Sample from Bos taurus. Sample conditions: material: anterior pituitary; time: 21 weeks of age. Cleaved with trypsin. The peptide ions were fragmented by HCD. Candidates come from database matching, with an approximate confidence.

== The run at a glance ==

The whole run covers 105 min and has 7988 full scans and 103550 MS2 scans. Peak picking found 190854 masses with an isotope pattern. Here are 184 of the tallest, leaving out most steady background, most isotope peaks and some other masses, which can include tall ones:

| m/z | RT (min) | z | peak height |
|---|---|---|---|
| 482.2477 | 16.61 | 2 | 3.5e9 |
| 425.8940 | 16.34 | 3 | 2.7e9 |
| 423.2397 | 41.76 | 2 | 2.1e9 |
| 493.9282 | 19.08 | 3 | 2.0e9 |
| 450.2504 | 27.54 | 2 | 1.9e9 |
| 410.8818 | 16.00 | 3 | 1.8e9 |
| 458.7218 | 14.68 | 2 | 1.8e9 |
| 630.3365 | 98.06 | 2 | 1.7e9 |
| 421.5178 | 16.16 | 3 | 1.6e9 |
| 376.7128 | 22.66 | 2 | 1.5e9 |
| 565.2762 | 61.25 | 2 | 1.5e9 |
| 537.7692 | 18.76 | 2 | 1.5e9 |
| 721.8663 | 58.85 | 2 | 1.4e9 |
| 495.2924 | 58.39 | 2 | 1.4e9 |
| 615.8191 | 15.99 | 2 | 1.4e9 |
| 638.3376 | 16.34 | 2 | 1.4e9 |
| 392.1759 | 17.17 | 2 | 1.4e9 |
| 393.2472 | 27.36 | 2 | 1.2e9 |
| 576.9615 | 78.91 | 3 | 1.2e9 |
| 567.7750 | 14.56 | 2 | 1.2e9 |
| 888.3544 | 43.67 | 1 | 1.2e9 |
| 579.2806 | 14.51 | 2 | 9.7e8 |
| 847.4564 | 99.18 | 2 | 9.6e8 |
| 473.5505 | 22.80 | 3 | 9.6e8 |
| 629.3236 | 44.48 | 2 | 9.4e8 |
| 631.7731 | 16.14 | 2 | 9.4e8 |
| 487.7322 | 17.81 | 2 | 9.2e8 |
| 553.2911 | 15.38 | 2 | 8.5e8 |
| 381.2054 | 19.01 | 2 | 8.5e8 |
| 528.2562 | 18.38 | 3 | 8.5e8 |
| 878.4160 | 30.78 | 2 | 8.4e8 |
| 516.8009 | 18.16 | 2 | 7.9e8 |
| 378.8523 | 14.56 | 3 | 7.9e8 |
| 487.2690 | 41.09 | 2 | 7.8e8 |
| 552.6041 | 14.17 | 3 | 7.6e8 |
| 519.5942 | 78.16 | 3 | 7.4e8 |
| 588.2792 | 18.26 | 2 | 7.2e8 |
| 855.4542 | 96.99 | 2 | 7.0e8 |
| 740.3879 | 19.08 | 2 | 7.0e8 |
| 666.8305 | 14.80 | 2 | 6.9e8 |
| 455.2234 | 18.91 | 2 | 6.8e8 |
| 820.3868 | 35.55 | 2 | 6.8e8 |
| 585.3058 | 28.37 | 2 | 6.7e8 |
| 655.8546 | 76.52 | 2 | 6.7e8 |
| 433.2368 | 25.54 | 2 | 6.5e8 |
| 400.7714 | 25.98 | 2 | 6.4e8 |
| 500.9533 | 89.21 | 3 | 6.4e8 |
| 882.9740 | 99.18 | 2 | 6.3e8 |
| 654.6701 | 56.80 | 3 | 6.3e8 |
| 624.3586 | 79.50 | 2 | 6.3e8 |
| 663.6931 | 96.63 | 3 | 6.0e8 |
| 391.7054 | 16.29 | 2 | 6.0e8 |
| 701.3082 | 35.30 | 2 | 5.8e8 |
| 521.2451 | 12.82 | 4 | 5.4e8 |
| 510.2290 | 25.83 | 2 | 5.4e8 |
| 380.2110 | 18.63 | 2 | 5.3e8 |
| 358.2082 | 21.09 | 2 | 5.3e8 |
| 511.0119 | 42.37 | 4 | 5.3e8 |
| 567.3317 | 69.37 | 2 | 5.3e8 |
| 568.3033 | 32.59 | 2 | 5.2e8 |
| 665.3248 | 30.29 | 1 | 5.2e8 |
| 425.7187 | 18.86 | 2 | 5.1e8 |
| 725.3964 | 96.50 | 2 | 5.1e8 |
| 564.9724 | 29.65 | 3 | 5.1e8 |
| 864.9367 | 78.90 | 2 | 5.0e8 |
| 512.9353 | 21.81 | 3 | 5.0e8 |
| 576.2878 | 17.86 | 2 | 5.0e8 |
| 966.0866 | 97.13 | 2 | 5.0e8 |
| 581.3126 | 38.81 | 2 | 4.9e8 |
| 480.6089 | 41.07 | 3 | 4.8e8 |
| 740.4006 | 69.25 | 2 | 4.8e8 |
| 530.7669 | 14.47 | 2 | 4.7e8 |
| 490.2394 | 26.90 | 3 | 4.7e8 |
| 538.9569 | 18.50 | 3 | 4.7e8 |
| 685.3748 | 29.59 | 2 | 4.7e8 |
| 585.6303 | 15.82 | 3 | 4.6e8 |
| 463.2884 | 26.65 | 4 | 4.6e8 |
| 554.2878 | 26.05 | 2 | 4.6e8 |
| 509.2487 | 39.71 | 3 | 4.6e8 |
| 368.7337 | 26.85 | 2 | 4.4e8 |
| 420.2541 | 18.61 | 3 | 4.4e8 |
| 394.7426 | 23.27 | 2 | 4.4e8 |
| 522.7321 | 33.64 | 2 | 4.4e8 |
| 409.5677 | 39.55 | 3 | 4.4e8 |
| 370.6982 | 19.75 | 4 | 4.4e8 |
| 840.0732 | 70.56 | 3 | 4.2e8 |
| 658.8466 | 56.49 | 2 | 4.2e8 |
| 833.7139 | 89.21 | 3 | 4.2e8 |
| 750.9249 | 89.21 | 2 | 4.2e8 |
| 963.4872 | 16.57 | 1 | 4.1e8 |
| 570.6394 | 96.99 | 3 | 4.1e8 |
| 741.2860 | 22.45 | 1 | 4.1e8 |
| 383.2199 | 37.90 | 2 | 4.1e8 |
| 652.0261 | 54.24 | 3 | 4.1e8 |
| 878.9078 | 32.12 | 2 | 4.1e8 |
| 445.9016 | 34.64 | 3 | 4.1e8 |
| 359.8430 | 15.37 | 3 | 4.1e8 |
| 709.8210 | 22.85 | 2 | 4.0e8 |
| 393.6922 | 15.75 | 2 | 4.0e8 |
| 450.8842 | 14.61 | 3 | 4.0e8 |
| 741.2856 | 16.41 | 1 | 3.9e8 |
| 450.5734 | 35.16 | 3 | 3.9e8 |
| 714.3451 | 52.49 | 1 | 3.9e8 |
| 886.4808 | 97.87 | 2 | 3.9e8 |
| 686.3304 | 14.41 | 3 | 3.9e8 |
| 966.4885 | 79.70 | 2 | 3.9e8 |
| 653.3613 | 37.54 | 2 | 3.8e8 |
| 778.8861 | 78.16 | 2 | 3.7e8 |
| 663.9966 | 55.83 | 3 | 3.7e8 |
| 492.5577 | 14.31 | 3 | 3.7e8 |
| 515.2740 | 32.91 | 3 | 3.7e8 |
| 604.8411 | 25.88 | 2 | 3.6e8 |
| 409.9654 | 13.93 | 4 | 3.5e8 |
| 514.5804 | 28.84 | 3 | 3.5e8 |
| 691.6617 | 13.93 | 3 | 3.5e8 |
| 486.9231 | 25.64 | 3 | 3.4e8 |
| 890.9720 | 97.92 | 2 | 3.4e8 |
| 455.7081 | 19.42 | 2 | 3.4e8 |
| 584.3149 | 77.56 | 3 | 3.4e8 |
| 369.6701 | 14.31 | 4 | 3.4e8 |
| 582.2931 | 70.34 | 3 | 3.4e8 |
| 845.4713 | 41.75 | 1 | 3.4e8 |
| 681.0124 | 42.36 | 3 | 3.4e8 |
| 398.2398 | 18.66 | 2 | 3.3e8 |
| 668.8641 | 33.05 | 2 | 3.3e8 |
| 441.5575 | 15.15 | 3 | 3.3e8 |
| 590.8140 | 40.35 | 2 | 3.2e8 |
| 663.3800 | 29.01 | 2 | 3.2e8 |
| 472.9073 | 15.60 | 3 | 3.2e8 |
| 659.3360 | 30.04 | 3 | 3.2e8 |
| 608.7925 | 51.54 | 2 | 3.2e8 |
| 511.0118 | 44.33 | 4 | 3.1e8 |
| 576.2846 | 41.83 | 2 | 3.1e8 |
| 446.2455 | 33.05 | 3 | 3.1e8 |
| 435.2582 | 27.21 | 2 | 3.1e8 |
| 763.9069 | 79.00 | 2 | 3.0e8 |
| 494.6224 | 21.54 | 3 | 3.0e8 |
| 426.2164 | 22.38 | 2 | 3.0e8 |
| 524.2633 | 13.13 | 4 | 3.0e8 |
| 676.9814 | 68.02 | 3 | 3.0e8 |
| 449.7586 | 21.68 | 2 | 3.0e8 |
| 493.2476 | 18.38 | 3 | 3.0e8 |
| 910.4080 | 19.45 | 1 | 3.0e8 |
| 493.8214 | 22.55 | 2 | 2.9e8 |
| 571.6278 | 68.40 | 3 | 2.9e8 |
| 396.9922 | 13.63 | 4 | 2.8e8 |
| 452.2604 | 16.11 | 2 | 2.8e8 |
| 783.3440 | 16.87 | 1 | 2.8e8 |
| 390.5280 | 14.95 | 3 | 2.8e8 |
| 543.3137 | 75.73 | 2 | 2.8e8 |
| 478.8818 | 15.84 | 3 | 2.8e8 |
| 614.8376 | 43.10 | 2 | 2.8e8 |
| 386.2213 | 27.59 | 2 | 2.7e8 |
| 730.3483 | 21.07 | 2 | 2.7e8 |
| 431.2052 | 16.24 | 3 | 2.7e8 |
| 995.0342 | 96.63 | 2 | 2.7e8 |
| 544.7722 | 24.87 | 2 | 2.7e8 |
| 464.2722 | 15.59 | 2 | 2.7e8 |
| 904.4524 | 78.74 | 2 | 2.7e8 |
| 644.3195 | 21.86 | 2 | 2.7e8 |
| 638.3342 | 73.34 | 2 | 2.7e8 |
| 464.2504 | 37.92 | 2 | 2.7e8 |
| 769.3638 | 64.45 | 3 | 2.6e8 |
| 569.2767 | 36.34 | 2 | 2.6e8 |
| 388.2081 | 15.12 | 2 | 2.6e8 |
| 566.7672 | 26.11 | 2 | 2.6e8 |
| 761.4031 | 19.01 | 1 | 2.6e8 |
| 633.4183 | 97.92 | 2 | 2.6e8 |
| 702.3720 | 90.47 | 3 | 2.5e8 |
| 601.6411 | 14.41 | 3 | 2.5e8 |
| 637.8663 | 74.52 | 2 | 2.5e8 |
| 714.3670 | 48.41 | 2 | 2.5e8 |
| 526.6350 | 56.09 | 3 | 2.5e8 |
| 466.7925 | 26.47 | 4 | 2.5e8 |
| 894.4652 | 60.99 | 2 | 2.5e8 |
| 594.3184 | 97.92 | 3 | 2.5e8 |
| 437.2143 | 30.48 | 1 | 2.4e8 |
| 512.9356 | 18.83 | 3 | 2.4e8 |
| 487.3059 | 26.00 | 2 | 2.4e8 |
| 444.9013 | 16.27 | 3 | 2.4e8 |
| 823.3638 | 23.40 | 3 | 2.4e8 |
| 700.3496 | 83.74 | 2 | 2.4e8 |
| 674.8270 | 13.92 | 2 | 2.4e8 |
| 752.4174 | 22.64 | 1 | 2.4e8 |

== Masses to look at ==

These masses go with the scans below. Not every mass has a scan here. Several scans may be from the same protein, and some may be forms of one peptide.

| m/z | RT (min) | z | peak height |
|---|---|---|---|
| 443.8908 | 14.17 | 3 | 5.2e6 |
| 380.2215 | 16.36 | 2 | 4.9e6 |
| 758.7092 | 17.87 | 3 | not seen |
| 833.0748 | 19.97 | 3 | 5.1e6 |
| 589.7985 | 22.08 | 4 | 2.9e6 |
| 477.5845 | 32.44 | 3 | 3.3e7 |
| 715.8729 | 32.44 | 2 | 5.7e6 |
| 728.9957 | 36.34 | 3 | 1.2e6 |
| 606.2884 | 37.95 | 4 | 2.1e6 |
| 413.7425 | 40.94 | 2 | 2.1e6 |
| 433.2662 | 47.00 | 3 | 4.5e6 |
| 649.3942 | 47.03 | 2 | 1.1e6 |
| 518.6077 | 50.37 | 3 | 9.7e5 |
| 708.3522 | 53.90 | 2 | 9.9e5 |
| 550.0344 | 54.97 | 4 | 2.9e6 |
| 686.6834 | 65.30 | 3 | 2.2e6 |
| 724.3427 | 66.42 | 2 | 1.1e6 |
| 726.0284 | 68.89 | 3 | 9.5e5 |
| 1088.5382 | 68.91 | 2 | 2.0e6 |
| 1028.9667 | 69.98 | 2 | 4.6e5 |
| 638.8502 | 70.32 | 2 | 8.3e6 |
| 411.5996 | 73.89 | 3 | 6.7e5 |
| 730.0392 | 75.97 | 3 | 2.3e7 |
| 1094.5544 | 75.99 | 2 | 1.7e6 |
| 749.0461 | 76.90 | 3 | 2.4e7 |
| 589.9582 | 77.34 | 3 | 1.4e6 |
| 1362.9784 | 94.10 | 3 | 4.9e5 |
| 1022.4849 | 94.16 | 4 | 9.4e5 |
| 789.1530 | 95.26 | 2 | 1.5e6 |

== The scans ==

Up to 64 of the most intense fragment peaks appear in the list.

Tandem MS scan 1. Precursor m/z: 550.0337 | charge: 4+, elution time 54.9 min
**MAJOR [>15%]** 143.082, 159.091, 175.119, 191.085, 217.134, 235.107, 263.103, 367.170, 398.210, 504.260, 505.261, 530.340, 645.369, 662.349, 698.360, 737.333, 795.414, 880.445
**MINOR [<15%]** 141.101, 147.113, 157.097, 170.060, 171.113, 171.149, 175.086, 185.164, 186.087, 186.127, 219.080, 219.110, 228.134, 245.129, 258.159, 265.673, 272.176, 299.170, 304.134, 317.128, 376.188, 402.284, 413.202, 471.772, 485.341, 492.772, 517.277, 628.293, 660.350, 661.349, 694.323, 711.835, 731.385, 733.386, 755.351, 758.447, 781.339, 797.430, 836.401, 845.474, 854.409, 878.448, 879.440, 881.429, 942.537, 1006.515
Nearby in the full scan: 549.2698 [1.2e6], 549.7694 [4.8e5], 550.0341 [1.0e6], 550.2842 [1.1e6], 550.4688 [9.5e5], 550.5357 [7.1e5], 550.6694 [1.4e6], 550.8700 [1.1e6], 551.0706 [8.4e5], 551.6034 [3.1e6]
Marked peaks: {"147.11": "y(1)", "402.28": "y(3)", "530.34": "y(5)", "265.67": "y(5)++", "645.37": "y(6)", "758.45": "y(7)", "845.47": "y(8)", "942.54": "y(9)", "471.77": "y(9)++", "263.10": "b(2)", "376.19": "b(3)", "628.29": "b(10)++", "711.84": "b(12)-NH3++", "235.11": "a(2)", "228.13": "int GAV", "413.20": "int PSLD", "504.26": "int FIWG", "159.09": "W immonium"}
Candidate peptides:
1) DFIWGHREDVPSLDGAVRK, very high

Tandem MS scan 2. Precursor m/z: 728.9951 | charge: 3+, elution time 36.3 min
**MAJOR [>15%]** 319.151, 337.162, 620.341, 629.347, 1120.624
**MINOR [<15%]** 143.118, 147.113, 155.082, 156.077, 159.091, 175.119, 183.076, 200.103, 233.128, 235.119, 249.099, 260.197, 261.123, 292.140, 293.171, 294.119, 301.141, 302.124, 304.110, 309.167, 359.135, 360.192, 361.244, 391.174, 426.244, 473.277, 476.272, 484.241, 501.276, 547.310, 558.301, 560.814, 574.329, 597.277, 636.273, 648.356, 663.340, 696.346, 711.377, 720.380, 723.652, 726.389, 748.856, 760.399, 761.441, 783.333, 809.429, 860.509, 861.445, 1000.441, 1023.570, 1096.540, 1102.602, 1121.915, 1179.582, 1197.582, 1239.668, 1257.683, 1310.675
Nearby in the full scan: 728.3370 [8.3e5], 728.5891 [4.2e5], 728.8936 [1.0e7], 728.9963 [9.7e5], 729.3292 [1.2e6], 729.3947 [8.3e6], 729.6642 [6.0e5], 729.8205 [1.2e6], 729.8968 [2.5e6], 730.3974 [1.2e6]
Marked peaks: {"175.12": "y(1)", "426.24": "y(4)", "711.38": "y(6)", "748.86": "y(13)++", "359.14": "b(3)", "1179.58": "y(10)-NH3", "159.09": "W immonium"}
Candidate peptides:
1) WGDAMQGDQELDQERPPGR, high
Probable second peptide in the scan: AQHPYVLTADTLK (2+), giving y(1) 147.11, b(2) 200.10, y(2) 260.20, b(3) 337.16, y(3) 361.24, y(4) 476.27, y(5) 547.31, b(5) 597.28, y(6) 648.36, b(6) 696.35, y(7) 761.44, b(7) 809.43, y(8) 860.51, y(9) 1023.57, b(10) 1096.54, y(10) 1120.62, b(11) 1197.58, y(11) 1257.68, b(12) 1310.68

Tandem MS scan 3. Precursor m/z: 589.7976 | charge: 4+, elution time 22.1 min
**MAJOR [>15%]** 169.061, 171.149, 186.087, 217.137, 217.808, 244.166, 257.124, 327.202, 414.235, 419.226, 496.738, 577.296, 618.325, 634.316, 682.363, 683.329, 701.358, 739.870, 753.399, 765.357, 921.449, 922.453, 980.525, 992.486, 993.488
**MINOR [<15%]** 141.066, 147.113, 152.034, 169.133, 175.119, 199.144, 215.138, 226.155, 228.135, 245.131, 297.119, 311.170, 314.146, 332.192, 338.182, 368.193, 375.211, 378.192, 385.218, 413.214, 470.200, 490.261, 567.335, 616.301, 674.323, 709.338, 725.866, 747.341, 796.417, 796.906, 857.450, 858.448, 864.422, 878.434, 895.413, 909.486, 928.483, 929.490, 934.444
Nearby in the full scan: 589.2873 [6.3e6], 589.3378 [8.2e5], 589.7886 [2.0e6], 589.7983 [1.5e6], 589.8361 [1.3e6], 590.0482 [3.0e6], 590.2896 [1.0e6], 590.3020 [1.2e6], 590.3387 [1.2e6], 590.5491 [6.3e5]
Marked peaks: {"147.11": "y(1)", "332.19": "y(4)", "419.23": "y(5)", "490.26": "y(6)", "577.30": "y(7)", "634.32": "y(8)", "765.36": "y(9)", "878.43": "y(10)", "338.18": "b(3)", "683.33": "b(13)++", "739.87": "b(14)++", "796.42": "b(15)++", "616.30": "y(8)-H2O", "747.34": "y(9)-H2O", "674.32": "b(13)-H2O++", "186.09": "int GGA"}
Candidate peptides:
1) LSHSGSQRPEQTGLLMGSASGGAK, high

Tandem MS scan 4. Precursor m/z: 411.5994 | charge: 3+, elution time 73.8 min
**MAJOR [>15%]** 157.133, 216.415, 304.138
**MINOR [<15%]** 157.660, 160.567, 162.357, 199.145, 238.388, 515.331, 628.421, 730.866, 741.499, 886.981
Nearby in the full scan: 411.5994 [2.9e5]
Marked peaks: {"515.33": "y(5)", "628.42": "y(6)", "741.50": "y(7)", "157.13": "a(2)"}
Candidate peptides:
1) ALAVHLLGLGLR, high

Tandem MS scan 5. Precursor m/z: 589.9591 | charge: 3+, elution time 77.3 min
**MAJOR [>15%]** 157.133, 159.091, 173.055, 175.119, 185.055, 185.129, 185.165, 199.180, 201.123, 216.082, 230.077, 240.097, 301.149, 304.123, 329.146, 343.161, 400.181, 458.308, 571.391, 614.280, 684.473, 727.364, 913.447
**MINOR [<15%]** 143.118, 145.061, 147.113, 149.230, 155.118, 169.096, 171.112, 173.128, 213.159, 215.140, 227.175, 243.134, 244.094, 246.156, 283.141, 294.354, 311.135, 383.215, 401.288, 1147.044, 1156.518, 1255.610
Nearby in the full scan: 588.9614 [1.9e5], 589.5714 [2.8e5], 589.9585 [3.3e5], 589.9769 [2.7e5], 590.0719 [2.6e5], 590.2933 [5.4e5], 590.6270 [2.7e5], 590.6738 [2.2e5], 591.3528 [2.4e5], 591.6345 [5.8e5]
Marked peaks: {"175.12": "y(1)", "246.16": "y(2)", "383.22": "y(3)", "614.28": "y(5)", "913.45": "y(7)", "1156.52": "y(9)", "1255.61": "y(10)", "173.06": "b(2)", "230.08": "b(3)", "329.15": "b(4)", "400.18": "b(5)", "727.36": "b(8)", "311.14": "b(4)-H2O", "145.06": "a(2)", "301.15": "a(4)", "343.16": "int VDQ", "159.09": "W immonium"}
Candidate peptides:
1) DGGVAIVDQWIC[Carbamidomethyl]AHAR, very high

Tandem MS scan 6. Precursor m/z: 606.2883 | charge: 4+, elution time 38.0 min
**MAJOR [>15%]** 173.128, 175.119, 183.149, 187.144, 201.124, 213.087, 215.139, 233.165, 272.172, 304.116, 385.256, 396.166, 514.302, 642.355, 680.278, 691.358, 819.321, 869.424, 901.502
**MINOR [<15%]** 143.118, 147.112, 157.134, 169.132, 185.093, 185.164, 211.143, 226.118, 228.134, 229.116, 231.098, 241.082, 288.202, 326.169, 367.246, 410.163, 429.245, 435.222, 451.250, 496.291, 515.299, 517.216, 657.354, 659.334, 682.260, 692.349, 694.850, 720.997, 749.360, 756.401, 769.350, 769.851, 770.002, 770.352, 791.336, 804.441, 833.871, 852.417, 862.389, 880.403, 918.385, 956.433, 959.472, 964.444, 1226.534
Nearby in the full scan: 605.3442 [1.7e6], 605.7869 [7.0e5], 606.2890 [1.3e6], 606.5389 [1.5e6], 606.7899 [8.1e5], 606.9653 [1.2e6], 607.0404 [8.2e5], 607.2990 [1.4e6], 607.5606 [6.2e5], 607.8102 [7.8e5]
Marked peaks: {"175.12": "y(1)", "288.20": "y(2)", "385.26": "y(3)", "514.30": "y(4)", "642.36": "y(5)", "756.40": "y(6)", "201.12": "b(2)", "769.35": "b(13)++", "833.87": "b(14)++", "367.25": "y(3)-H2O", "496.29": "y(4)-H2O", "173.13": "a(2)", "769.85": "b(13)++ iso1", "770.35": "b(13)++ iso2"}
Candidate peptides:
1) SLEDHEAMRPLEEENQEPLR, high

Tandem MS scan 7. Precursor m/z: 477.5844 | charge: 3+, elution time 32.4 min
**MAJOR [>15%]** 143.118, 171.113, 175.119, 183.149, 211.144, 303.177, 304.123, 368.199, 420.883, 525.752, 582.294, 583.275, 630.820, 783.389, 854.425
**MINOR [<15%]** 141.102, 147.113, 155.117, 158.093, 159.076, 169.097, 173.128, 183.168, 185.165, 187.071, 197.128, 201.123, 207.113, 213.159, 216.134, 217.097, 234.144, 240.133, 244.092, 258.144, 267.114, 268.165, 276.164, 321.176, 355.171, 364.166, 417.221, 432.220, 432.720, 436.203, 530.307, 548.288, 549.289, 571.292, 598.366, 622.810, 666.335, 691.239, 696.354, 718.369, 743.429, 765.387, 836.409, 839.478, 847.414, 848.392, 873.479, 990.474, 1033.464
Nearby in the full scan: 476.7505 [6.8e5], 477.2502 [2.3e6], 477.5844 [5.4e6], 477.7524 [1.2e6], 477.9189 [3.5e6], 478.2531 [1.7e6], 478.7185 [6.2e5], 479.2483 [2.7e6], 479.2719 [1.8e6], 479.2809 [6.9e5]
Marked peaks: {"175.12": "y(1)", "303.18": "y(3)", "432.22": "y(4)", "368.20": "y(6)++", "432.72": "y(7)++", "525.75": "y(9)++", "582.29": "y(10)++", "630.82": "y(11)++", "420.88": "y(11)+++", "666.34": "y(12)++", "171.11": "b(2)", "268.17": "b(3)", "696.35": "b(7)", "158.09": "y(1)-NH3", "571.29": "y(5)-NH3", "718.37": "y(6)-NH3", "1033.46": "y(9)-NH3", "143.12": "a(2)", "141.10": "int AP-CO", "159.08": "int GE-CO", "169.10": "int AP", "183.15": "int PL-CO", "187.07": "int GE", "211.14": "int PL"}
Candidate peptides:
1) VAPLGEEFREGAR, very high

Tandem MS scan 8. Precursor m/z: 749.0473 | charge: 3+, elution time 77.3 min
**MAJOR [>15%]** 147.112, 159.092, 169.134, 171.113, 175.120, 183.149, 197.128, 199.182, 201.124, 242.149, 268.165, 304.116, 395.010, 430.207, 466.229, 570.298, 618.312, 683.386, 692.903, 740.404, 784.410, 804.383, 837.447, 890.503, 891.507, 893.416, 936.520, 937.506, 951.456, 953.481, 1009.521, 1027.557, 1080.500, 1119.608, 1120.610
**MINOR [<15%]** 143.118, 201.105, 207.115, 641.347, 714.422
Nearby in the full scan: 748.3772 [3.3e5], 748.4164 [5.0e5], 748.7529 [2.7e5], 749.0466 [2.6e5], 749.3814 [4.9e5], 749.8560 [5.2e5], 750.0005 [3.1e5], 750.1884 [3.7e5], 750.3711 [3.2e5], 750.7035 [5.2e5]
Marked peaks: {"147.11": "y(1)", "618.31": "y(5)", "804.38": "y(6)", "951.46": "y(7)", "1080.50": "y(8)", "570.30": "b(4)", "683.39": "b(5)", "740.40": "b(6)", "837.45": "b(7)", "936.52": "b(8)", "268.17": "int LGP", "159.09": "W immonium"}
Candidate peptides:
1) [Carbamidomethyl]-VREQLGPVTQEFWDNLEK, low
2) VRE[Carbamidomethyl]QLGPVTQEFWDNLEK, very low

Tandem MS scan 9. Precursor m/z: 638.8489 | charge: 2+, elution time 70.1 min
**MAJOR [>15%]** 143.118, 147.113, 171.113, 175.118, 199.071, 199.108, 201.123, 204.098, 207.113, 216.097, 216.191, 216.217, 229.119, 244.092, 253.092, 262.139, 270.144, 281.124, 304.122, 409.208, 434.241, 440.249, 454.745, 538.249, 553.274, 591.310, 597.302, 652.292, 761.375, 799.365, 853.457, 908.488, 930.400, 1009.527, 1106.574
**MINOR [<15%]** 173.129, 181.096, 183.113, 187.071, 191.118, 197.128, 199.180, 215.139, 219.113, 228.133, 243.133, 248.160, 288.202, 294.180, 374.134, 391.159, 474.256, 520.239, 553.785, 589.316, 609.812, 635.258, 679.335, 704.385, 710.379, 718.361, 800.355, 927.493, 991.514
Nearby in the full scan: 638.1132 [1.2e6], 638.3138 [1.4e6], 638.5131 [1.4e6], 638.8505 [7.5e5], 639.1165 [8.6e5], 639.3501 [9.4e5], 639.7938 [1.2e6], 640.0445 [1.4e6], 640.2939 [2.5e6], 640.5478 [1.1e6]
Marked peaks: {"147.11": "y(1)", "248.16": "y(2)", "434.24": "y(3)", "597.30": "y(4)", "710.38": "y(5)", "908.49": "y(7)", "454.75": "y(7)++", "1009.53": "y(8)", "1106.57": "y(9)", "171.11": "b(2)", "991.51": "y(8)-H2O", "143.12": "a(2)"}
Candidate peptides:
1) GLPTPTLYWTK, very high

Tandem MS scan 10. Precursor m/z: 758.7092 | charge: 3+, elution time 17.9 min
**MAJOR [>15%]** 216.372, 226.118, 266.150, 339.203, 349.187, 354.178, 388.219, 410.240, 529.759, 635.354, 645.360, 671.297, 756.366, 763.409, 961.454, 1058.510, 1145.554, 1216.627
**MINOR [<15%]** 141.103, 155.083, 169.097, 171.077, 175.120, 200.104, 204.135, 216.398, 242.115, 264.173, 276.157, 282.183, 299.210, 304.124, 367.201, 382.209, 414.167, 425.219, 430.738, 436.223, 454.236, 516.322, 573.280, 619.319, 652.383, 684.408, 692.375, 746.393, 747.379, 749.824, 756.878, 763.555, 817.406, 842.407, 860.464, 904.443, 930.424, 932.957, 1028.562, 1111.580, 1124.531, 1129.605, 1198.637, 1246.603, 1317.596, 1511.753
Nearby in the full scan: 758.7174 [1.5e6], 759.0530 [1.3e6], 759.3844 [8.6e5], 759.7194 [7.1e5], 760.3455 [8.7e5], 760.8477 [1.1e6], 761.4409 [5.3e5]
Marked peaks: {"204.14": "y(2)", "388.22": "y(4)", "516.32": "y(5)", "645.36": "y(6)", "817.41": "y(8)", "904.44": "y(9)", "961.45": "y(10)", "1058.51": "y(11)", "529.76": "y(11)++", "1145.55": "y(12)", "573.28": "y(12)++", "1246.60": "y(13)", "1511.75": "y(16)", "756.37": "y(16)++", "932.96": "y(19)++", "169.10": "b(2)", "282.18": "b(3)", "410.24": "b(4)", "635.35": "b(6)", "763.41": "b(7)", "860.46": "b(8)", "1028.56": "b(10)", "1129.61": "b(11)", "1216.63": "b(12)", "747.38": "y(16)-H2O++", "264.17": "b(3)-H2O", "746.39": "b(7)-NH3", "1111.58": "b(11)-H2O", "1198.64": "b(12)-H2O", "141.10": "a(2)", "155.08": "int PG", "226.12": "int QP", "242.12": "int SPG", "266.15": "int PPA", "339.20": "int PLQ", "354.18": "int QPQ", "367.20": "int PPAT", "619.32": "int PQQPPA", "692.38": "int PLQPQQ"}
Candidate peptides:
1) APLQPQQPPATSPGSGDEKPSGK, high

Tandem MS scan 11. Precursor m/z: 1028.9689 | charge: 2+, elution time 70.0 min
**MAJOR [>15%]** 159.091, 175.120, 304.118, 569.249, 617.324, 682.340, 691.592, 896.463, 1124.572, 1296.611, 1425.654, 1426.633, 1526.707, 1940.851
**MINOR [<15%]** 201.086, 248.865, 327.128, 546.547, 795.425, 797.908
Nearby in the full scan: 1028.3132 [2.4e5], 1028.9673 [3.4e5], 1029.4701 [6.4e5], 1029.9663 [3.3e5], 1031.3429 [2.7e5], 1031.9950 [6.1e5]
Marked peaks: {"175.12": "y(1)", "569.25": "y(4)", "682.34": "y(5)", "795.43": "y(6)", "896.46": "y(7)", "1124.57": "y(9)", "1296.61": "y(11)", "1425.65": "y(12)", "1526.71": "y(13)", "201.09": "b(2)", "327.13": "b(4)-H2O", "159.09": "W immonium"}
Candidate peptides:
1) AEGSWTEGDEVTLIC[Carbamidomethyl]YAR, very high

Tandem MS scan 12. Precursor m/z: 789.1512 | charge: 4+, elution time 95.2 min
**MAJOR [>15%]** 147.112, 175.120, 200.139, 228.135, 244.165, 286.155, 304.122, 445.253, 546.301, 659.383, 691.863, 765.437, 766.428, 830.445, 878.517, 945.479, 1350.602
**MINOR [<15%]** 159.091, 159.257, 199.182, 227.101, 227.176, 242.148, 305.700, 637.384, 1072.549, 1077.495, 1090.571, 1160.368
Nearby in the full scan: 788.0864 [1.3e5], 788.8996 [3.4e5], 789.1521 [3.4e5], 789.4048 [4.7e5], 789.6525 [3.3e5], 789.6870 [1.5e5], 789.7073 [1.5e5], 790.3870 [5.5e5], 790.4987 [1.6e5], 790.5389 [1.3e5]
Marked peaks: {"175.12": "y(1)", "445.25": "y(4)", "546.30": "y(5)", "659.38": "y(6)", "830.45": "y(8)", "945.48": "y(9)", "637.38": "b(6)", "765.44": "b(7)", "878.52": "b(8)", "200.14": "int NL-CO", "228.14": "int NL", "159.09": "W immonium"}
Candidate peptides:
1) VGRPNLQLQMDLFHWQIMDGNLTGNVR picked at isotope +1, high

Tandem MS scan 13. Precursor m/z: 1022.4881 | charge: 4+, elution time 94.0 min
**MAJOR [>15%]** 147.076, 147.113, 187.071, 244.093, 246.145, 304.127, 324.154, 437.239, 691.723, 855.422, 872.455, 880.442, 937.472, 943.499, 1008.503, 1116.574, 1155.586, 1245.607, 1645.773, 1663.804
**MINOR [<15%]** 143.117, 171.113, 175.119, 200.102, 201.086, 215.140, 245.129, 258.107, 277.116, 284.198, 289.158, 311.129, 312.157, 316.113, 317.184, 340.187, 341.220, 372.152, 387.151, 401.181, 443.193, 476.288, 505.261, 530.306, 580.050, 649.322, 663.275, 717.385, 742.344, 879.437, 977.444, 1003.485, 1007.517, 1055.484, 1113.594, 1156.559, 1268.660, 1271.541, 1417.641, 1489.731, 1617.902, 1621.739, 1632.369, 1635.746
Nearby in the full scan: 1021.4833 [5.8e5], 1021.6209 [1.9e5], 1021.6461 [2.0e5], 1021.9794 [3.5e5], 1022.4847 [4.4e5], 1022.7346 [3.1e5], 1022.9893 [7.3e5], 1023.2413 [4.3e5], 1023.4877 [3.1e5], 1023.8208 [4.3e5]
Marked peaks: {"147.08": "y(1)", "246.15": "y(2)", "317.18": "y(3)", "1417.64": "y(14)", "187.07": "b(2)", "316.11": "b(3)", "387.15": "b(4)", "1003.49": "b(9)", "1116.57": "b(10)", "1245.61": "b(11)", "1489.73": "b(13)", "1663.80": "b(15)", "1156.56": "b(21)++", "742.34": "y(7)-NH3", "1645.77": "b(15)-H2O", "312.16": "int PDV", "324.15": "int PPE", "340.19": "int IEP", "372.15": "int NEQ", "437.24": "int PPEL", "443.19": "int PDVM", "649.32": "int PPELPD"}
Candidate peptides:
1) ADEAFEALRIEPFSSPPELPDVMKPQDSGSSANEQAVQ, high

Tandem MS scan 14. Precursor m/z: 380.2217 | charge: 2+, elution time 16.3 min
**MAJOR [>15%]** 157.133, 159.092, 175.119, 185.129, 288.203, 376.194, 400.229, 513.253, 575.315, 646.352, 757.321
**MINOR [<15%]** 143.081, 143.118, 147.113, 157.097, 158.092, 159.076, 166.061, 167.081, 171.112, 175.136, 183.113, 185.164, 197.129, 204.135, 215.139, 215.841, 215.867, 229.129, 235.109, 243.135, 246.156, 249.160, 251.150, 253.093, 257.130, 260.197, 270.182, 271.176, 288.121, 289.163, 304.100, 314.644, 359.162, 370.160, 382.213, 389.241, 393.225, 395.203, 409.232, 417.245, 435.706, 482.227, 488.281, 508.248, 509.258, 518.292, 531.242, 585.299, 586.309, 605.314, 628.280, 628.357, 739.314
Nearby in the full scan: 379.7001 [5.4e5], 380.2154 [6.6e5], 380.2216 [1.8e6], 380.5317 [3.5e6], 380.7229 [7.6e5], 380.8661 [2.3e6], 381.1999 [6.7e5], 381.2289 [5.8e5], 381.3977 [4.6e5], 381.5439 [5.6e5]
Marked peaks: {"175.12": "y(1)", "288.20": "y(2)", "417.25": "y(3)", "488.28": "y(4)", "575.32": "y(5)", "646.35": "y(6)", "185.13": "b(2)", "158.09": "y(1)-NH3", "271.18": "y(2)-NH3", "157.13": "a(2)", "159.08": "int AS", "215.14": "int EL-CO", "243.14": "int EL", "288.12": "int SAE"}
Candidate peptides:
1) LASAELR, high

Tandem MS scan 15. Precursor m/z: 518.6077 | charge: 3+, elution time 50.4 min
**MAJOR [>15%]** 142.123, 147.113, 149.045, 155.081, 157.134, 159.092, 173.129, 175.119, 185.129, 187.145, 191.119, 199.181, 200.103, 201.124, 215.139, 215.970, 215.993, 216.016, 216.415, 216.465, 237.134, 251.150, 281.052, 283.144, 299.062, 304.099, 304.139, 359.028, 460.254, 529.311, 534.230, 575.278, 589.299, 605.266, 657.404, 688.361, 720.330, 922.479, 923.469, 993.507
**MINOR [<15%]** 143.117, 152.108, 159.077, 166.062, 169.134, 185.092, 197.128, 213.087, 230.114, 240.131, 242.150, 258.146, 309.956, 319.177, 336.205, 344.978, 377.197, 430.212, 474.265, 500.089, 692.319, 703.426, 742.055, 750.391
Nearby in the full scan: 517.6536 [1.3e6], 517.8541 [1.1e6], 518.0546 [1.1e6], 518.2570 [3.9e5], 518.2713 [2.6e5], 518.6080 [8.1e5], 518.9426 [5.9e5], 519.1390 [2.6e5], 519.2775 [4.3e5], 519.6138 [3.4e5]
Marked peaks: {"175.12": "y(1)", "460.25": "y(4)", "575.28": "y(5)", "688.36": "y(6)", "922.48": "y(8)", "993.51": "y(9)", "215.14": "b(2)", "197.13": "b(2)-H2O", "187.15": "a(2)", "200.10": "int GAA", "230.11": "int TGA"}
Candidate peptides:
1) LTGAAFAPHLDDAVR, very high

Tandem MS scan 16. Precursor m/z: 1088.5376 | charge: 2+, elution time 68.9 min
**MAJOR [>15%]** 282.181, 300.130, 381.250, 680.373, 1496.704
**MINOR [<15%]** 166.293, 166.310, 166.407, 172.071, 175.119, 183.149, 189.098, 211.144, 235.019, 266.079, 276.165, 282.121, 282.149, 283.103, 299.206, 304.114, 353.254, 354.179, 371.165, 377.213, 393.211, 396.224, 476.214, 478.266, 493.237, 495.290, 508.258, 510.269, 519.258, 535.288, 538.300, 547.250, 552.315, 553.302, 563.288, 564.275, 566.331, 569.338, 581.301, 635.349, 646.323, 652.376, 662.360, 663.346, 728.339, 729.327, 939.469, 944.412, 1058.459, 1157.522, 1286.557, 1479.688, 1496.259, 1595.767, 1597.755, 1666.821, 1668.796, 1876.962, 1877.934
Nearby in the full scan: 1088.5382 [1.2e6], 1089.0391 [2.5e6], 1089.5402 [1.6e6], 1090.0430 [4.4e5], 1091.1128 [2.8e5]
Marked peaks: {"175.12": "y(1)", "276.17": "y(2)", "377.21": "y(3)", "508.26": "y(4)", "728.34": "y(6)", "944.41": "y(8)", "1058.46": "y(9)", "1157.52": "y(10)", "1286.56": "y(11)", "1496.70": "y(13)", "1595.77": "y(14)", "1666.82": "y(15)", "1876.96": "y(17)", "172.07": "b(2)", "300.13": "b(3)", "510.27": "b(5)", "581.30": "b(6)", "680.37": "b(7)", "1668.80": "b(16)", "1479.69": "y(13)-NH3", "282.12": "b(3)-H2O", "283.10": "b(3)-NH3", "493.24": "b(5)-NH3", "563.29": "b(6)-H2O", "564.28": "b(6)-NH3", "662.36": "b(7)-H2O", "663.35": "b(7)-NH3", "652.38": "a(7)", "183.15": "int PL-CO", "211.14": "int PL", "282.18": "int PLA", "381.25": "int PLAV", "396.22": "int GQPL"}
Candidate peptides:
1) NGQPLAVPLEVNSEGYMTTR, very high

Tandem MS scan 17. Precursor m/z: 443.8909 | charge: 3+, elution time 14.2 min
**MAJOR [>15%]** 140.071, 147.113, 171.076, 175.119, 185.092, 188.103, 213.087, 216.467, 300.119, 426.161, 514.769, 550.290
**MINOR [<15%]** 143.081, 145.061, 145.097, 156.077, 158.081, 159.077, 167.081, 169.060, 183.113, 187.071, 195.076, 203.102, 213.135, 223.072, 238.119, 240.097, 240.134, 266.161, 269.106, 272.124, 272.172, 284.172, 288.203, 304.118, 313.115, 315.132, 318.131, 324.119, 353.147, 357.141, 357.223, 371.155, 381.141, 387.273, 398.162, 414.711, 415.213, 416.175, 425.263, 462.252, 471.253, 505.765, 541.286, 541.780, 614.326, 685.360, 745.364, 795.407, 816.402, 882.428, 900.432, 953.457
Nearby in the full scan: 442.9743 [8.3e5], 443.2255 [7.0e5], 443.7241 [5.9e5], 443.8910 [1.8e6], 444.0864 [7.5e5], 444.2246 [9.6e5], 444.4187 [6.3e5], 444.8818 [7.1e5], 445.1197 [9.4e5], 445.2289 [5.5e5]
Marked peaks: {"147.11": "y(1)", "284.17": "y(2)", "415.21": "y(3)", "414.71": "y(6)++", "471.25": "y(7)++", "514.77": "y(8)++", "550.29": "y(9)++", "266.16": "y(2)-H2O", "462.25": "y(7)-H2O++", "505.77": "y(8)-H2O++", "541.29": "y(9)-H2O++", "213.09": "b(2)-H2O", "371.16": "b(4)-H2O", "203.10": "a(2)", "357.22": "int SLR"}
Candidate peptides:
1) ETASLRQEMHK, very high

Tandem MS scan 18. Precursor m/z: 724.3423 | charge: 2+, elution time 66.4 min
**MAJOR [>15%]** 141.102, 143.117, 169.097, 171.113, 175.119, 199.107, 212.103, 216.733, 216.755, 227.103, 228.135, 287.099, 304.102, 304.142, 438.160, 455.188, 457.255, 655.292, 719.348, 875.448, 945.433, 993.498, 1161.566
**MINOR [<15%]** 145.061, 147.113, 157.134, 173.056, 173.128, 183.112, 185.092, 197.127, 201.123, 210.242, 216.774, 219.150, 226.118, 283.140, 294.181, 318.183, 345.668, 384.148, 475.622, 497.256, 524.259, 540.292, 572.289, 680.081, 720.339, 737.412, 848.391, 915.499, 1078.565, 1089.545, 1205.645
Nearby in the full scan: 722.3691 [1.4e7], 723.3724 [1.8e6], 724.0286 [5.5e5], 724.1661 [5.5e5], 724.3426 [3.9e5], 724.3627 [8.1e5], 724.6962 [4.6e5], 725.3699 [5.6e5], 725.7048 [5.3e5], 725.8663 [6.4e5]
Marked peaks: {"175.12": "y(1)", "524.26": "y(3)", "655.29": "y(4)", "993.50": "y(7)", "497.26": "y(7)++", "1161.57": "y(9)", "173.06": "b(2)", "287.10": "b(3)", "384.15": "b(4)", "455.19": "b(5)", "438.16": "b(5)-NH3", "145.06": "a(2)", "283.14": "int NPA"}
Candidate peptides:
1) N[Deamidated]GNPAPQIMWYR, high

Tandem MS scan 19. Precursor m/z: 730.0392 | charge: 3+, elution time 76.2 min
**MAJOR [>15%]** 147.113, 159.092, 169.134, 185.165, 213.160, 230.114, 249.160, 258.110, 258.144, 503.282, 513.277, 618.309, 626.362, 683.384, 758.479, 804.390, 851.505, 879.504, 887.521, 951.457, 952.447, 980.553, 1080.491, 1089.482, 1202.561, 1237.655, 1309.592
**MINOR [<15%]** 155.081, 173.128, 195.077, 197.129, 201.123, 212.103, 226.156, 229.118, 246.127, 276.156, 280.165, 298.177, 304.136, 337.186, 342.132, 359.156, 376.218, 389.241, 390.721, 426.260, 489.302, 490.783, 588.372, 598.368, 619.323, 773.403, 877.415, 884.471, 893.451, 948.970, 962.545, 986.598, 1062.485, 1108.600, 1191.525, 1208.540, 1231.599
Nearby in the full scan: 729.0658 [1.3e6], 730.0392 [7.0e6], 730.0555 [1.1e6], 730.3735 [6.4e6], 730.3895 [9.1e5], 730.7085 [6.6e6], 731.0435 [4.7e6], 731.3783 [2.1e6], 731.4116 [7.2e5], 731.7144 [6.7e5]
Marked peaks: {"147.11": "y(1)", "276.16": "y(2)", "389.24": "y(3)", "503.28": "y(4)", "618.31": "y(5)", "804.39": "y(6)", "951.46": "y(7)", "1080.49": "y(8)", "1309.59": "y(10)", "513.28": "b(4)", "626.36": "b(5)", "683.38": "b(6)", "390.72": "b(7)++", "879.50": "b(8)", "980.55": "b(9)", "490.78": "b(9)++", "1108.60": "b(10)", "1237.66": "b(11)", "619.32": "b(11)++", "258.14": "y(2)-H2O", "1062.49": "y(8)-H2O", "1191.53": "y(9)-NH3", "893.45": "y(15)-H2O++", "962.55": "b(9)-H2O", "598.37": "a(5)", "851.51": "a(8)", "155.08": "int GP", "169.13": "int PV-CO", "173.13": "int VT-CO", "197.13": "int PV", "201.12": "int VT", "212.10": "int TQ-H2O", "230.11": "int TQ", "258.11": "int EQ", "280.17": "int PVT-H2O", "298.18": "int PVT", "359.16": "int TQE", "159.09": "W immonium"}
Candidate peptides:
1) VREQLGPVTQEFWDNLEK, very high
Probable second peptide in the scan: KLGGTIDDC[Carbamidomethyl]ELVEGLVLTQK (3+), giving y(3) 376.22, y(4) 489.30, y(5) 588.37, y(7) 758.48, y(8) 887.52, b(10) 1089.48

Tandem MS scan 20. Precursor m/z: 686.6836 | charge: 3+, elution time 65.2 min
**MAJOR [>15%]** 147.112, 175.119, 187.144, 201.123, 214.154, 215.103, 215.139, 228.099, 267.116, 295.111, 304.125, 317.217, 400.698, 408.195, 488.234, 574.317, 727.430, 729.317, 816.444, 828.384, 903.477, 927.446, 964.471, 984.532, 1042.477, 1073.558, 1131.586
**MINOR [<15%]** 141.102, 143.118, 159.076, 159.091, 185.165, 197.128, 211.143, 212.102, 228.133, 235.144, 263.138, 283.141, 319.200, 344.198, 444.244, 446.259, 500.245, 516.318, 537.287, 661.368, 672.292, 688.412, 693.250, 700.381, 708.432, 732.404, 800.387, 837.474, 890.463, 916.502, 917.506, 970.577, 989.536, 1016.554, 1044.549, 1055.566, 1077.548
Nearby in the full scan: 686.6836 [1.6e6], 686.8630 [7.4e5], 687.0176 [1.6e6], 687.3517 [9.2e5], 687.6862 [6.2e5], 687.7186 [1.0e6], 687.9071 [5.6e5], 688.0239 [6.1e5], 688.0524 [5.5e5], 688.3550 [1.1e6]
Marked peaks: {"147.11": "y(1)", "317.22": "y(3)", "446.26": "y(4)", "574.32": "y(5)", "816.44": "y(7)", "903.48": "y(8)", "1016.55": "y(9)", "1131.59": "y(10)", "500.25": "b(4)", "672.29": "b(6)", "729.32": "b(7)", "828.38": "b(8)", "927.45": "b(9)", "1042.48": "b(10)", "964.47": "y(18)-NH3++", "201.12": "a(2)", "800.39": "a(8)", "215.10": "int VD"}
Candidate peptides:
1) LDRN[Deamidated]GDGVVDISELQEGLK, high

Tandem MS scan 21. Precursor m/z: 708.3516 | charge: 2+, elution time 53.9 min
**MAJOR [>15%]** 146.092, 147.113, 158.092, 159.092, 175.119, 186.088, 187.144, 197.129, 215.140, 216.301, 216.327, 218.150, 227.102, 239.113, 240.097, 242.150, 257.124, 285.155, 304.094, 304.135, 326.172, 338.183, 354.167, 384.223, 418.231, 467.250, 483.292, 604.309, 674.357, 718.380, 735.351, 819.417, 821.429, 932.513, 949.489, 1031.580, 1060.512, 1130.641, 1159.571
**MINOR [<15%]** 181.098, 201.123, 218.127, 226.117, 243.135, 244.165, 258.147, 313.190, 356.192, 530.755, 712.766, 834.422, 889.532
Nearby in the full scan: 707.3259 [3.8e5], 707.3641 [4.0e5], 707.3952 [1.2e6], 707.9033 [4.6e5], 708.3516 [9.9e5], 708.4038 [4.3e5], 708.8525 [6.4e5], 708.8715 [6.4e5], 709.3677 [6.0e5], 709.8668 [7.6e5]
Marked peaks: {"147.11": "y(1)", "218.15": "y(2)", "418.23": "y(4)", "604.31": "y(5)", "735.35": "y(6)", "834.42": "y(7)", "1060.51": "y(9)", "530.76": "y(9)++", "1159.57": "y(10)", "257.12": "b(2)", "356.19": "b(3)", "201.12": "y(2)-NH3", "239.11": "b(2)-H2O", "240.10": "b(2)-NH3", "338.18": "b(3)-H2O", "326.17": "int VPE", "159.09": "W immonium"}
Candidate peptides:
1) QQVPEVMWAEAK, very high

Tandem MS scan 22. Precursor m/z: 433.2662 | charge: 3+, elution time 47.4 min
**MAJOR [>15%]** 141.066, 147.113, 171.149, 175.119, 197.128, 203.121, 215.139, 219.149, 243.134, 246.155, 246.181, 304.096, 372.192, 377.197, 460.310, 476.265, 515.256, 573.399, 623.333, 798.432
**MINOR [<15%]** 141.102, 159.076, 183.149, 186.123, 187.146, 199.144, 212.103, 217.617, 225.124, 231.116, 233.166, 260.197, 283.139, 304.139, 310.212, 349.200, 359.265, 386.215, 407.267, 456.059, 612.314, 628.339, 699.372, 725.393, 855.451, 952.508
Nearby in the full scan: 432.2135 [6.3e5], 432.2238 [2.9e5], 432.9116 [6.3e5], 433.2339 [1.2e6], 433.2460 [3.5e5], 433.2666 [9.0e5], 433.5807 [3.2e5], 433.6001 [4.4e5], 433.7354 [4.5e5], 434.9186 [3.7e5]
Marked peaks: {"147.11": "y(1)", "246.18": "y(2)", "359.27": "y(3)", "460.31": "y(4)", "573.40": "y(5)", "386.22": "b(3)", "515.26": "b(4)", "612.31": "b(5)", "725.39": "b(6)", "212.10": "b(2)-H2O"}
Candidate peptides:
1) TQREPLLTLVK, very high

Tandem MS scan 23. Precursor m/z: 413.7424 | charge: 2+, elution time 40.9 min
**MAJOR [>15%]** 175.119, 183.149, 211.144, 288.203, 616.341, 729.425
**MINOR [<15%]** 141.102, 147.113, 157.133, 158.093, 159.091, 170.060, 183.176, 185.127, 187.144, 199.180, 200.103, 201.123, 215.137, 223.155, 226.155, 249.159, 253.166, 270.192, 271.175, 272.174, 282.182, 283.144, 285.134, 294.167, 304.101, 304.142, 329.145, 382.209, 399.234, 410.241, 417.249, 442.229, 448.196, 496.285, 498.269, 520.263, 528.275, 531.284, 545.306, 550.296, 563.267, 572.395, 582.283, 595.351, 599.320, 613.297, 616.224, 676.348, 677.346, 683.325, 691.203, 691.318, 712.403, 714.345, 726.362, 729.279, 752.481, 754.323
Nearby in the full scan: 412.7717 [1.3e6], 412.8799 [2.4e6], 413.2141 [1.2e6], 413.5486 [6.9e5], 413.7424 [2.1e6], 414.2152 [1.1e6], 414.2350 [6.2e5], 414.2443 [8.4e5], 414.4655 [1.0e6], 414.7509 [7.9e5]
Marked peaks: {"175.12": "y(1)", "288.20": "y(2)", "417.25": "y(3)", "545.31": "y(4)", "616.34": "y(5)", "729.43": "y(6)", "211.14": "b(2)", "282.18": "b(3)", "410.24": "b(4)", "158.09": "y(1)-NH3", "270.19": "y(2)-H2O", "271.18": "y(2)-NH3", "399.23": "y(3)-H2O", "528.28": "y(4)-NH3", "599.32": "y(5)-NH3", "712.40": "y(6)-NH3", "183.15": "a(2)", "157.13": "int LA-CO", "185.13": "int LA", "200.10": "int AQ", "329.15": "int AQE", "442.23": "int LAQE"}
Candidate peptides:
1) PLAQELR, very high

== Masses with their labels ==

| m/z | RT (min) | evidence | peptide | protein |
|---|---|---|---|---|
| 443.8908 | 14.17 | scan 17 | ETASLRQEMHK | APOA1 |
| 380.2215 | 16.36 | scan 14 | LASAELR | BCAM |
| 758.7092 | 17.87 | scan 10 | APLQPQQPPATSPGSGDEKPSGK | PSMD2 |
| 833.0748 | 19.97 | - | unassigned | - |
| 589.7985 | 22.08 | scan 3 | LSHSGSQRPEQTGLLMGSASGGAK | BCAM |
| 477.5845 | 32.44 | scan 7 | VAPLGEEFREGAR | APOA1 |
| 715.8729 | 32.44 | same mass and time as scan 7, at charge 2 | VAPLGEEFREGAR | APOA1 |
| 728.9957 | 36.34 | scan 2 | WGDAMQGDQELDQERPPGR | NES |
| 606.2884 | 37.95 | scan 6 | SLEDHEAMRPLEEENQEPLR | NES |
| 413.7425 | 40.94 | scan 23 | PLAQELR | APOA1 |
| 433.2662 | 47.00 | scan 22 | TQREPLLTLVK | PSMD2 |
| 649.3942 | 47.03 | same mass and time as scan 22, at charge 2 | TQREPLLTLVK | PSMD2 |
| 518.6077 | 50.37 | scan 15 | LTGAAFAPHLDDAVR | DNAAF5 |
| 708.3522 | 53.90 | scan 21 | QQVPEVMWAEAK | NES |
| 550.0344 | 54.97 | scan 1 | DFIWGHREDVPSLDGAVRK | pofut2 |
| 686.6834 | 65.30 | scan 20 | LDRN[Deamidated]GDGVVDISELQEGLK | SLC25A24 |
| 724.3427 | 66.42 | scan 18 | N[Deamidated]GNPAPQIMWYR | BCAM |
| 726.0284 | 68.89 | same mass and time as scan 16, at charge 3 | NGQPLAVPLEVNSEGYMTTR | BCAM |
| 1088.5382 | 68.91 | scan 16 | NGQPLAVPLEVNSEGYMTTR | BCAM |
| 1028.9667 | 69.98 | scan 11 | AEGSWTEGDEVTLIC[Carbamidomethyl]YAR | BCAM |
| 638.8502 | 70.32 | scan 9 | GLPTPTLYWTK | BCAM |
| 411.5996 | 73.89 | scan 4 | ALAVHLLGLGLR | DNAAF5 |
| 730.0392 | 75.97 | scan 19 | VREQLGPVTQEFWDNLEK | APOA1 |
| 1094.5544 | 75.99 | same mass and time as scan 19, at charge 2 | VREQLGPVTQEFWDNLEK | APOA1 |
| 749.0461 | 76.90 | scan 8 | [Carbamidomethyl]-VREQLGPVTQEFWDNLEK (uncertain) | APOA1, if the peptide is right |
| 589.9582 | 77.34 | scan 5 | DGGVAIVDQWIC[Carbamidomethyl]AHAR | pofut2 |
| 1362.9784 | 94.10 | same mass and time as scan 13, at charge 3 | ADEAFEALRIEPFSSPPELPDVMKPQDSGSSANEQAVQ | TCEB2 |
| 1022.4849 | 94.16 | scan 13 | ADEAFEALRIEPFSSPPELPDVMKPQDSGSSANEQAVQ | TCEB2 |
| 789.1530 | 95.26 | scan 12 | VGRPNLQLQMDLFHWQIMDGNLTGNVR picked at isotope +1 | HYI |

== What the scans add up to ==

- Scans 1 and 5: 2 peptides of GDP-fucose protein O-fucosyltransferase 2 (pofut2, Q7YRE5). These scans cover residues 297-315 and 394-409 of its 459 residues.
- Scans 2, 6 and 21: 3 peptides of Nestin (NES, A0AAA9SDR8). These scans cover residues 422-433, 903-922 and 1119-1137 of its 1787 residues.
- Scans 3, 9, 11, 14, 16 and 18: 6 peptides of Basal cell adhesion molecule (BCAM, Q9MZ08). These scans cover residues 78-84, 176-207, 388-398, 459-476 and 595-618 of its 628 residues.
- Scans 4 and 15: 2 peptides of Dynein axonemal assembly factor 5 (DNAAF5, G3N314). These scans cover residues 101-112 and 163-177 of its 863 residues.
- Scans 7, 17, 19 and 23: 4 peptides of Apolipoprotein A-I (APOA1, P15497). These scans cover residues 83-111, 142-154 and 166-172 of its 265 residues. Scan 8 may belong here too.
- Scans 10 and 22: 2 peptides of 26S proteasome non-ATPase regulatory subunit 2 (PSMD2, P56701). These scans cover residues 9-31 and 179-189 of its 908 residues.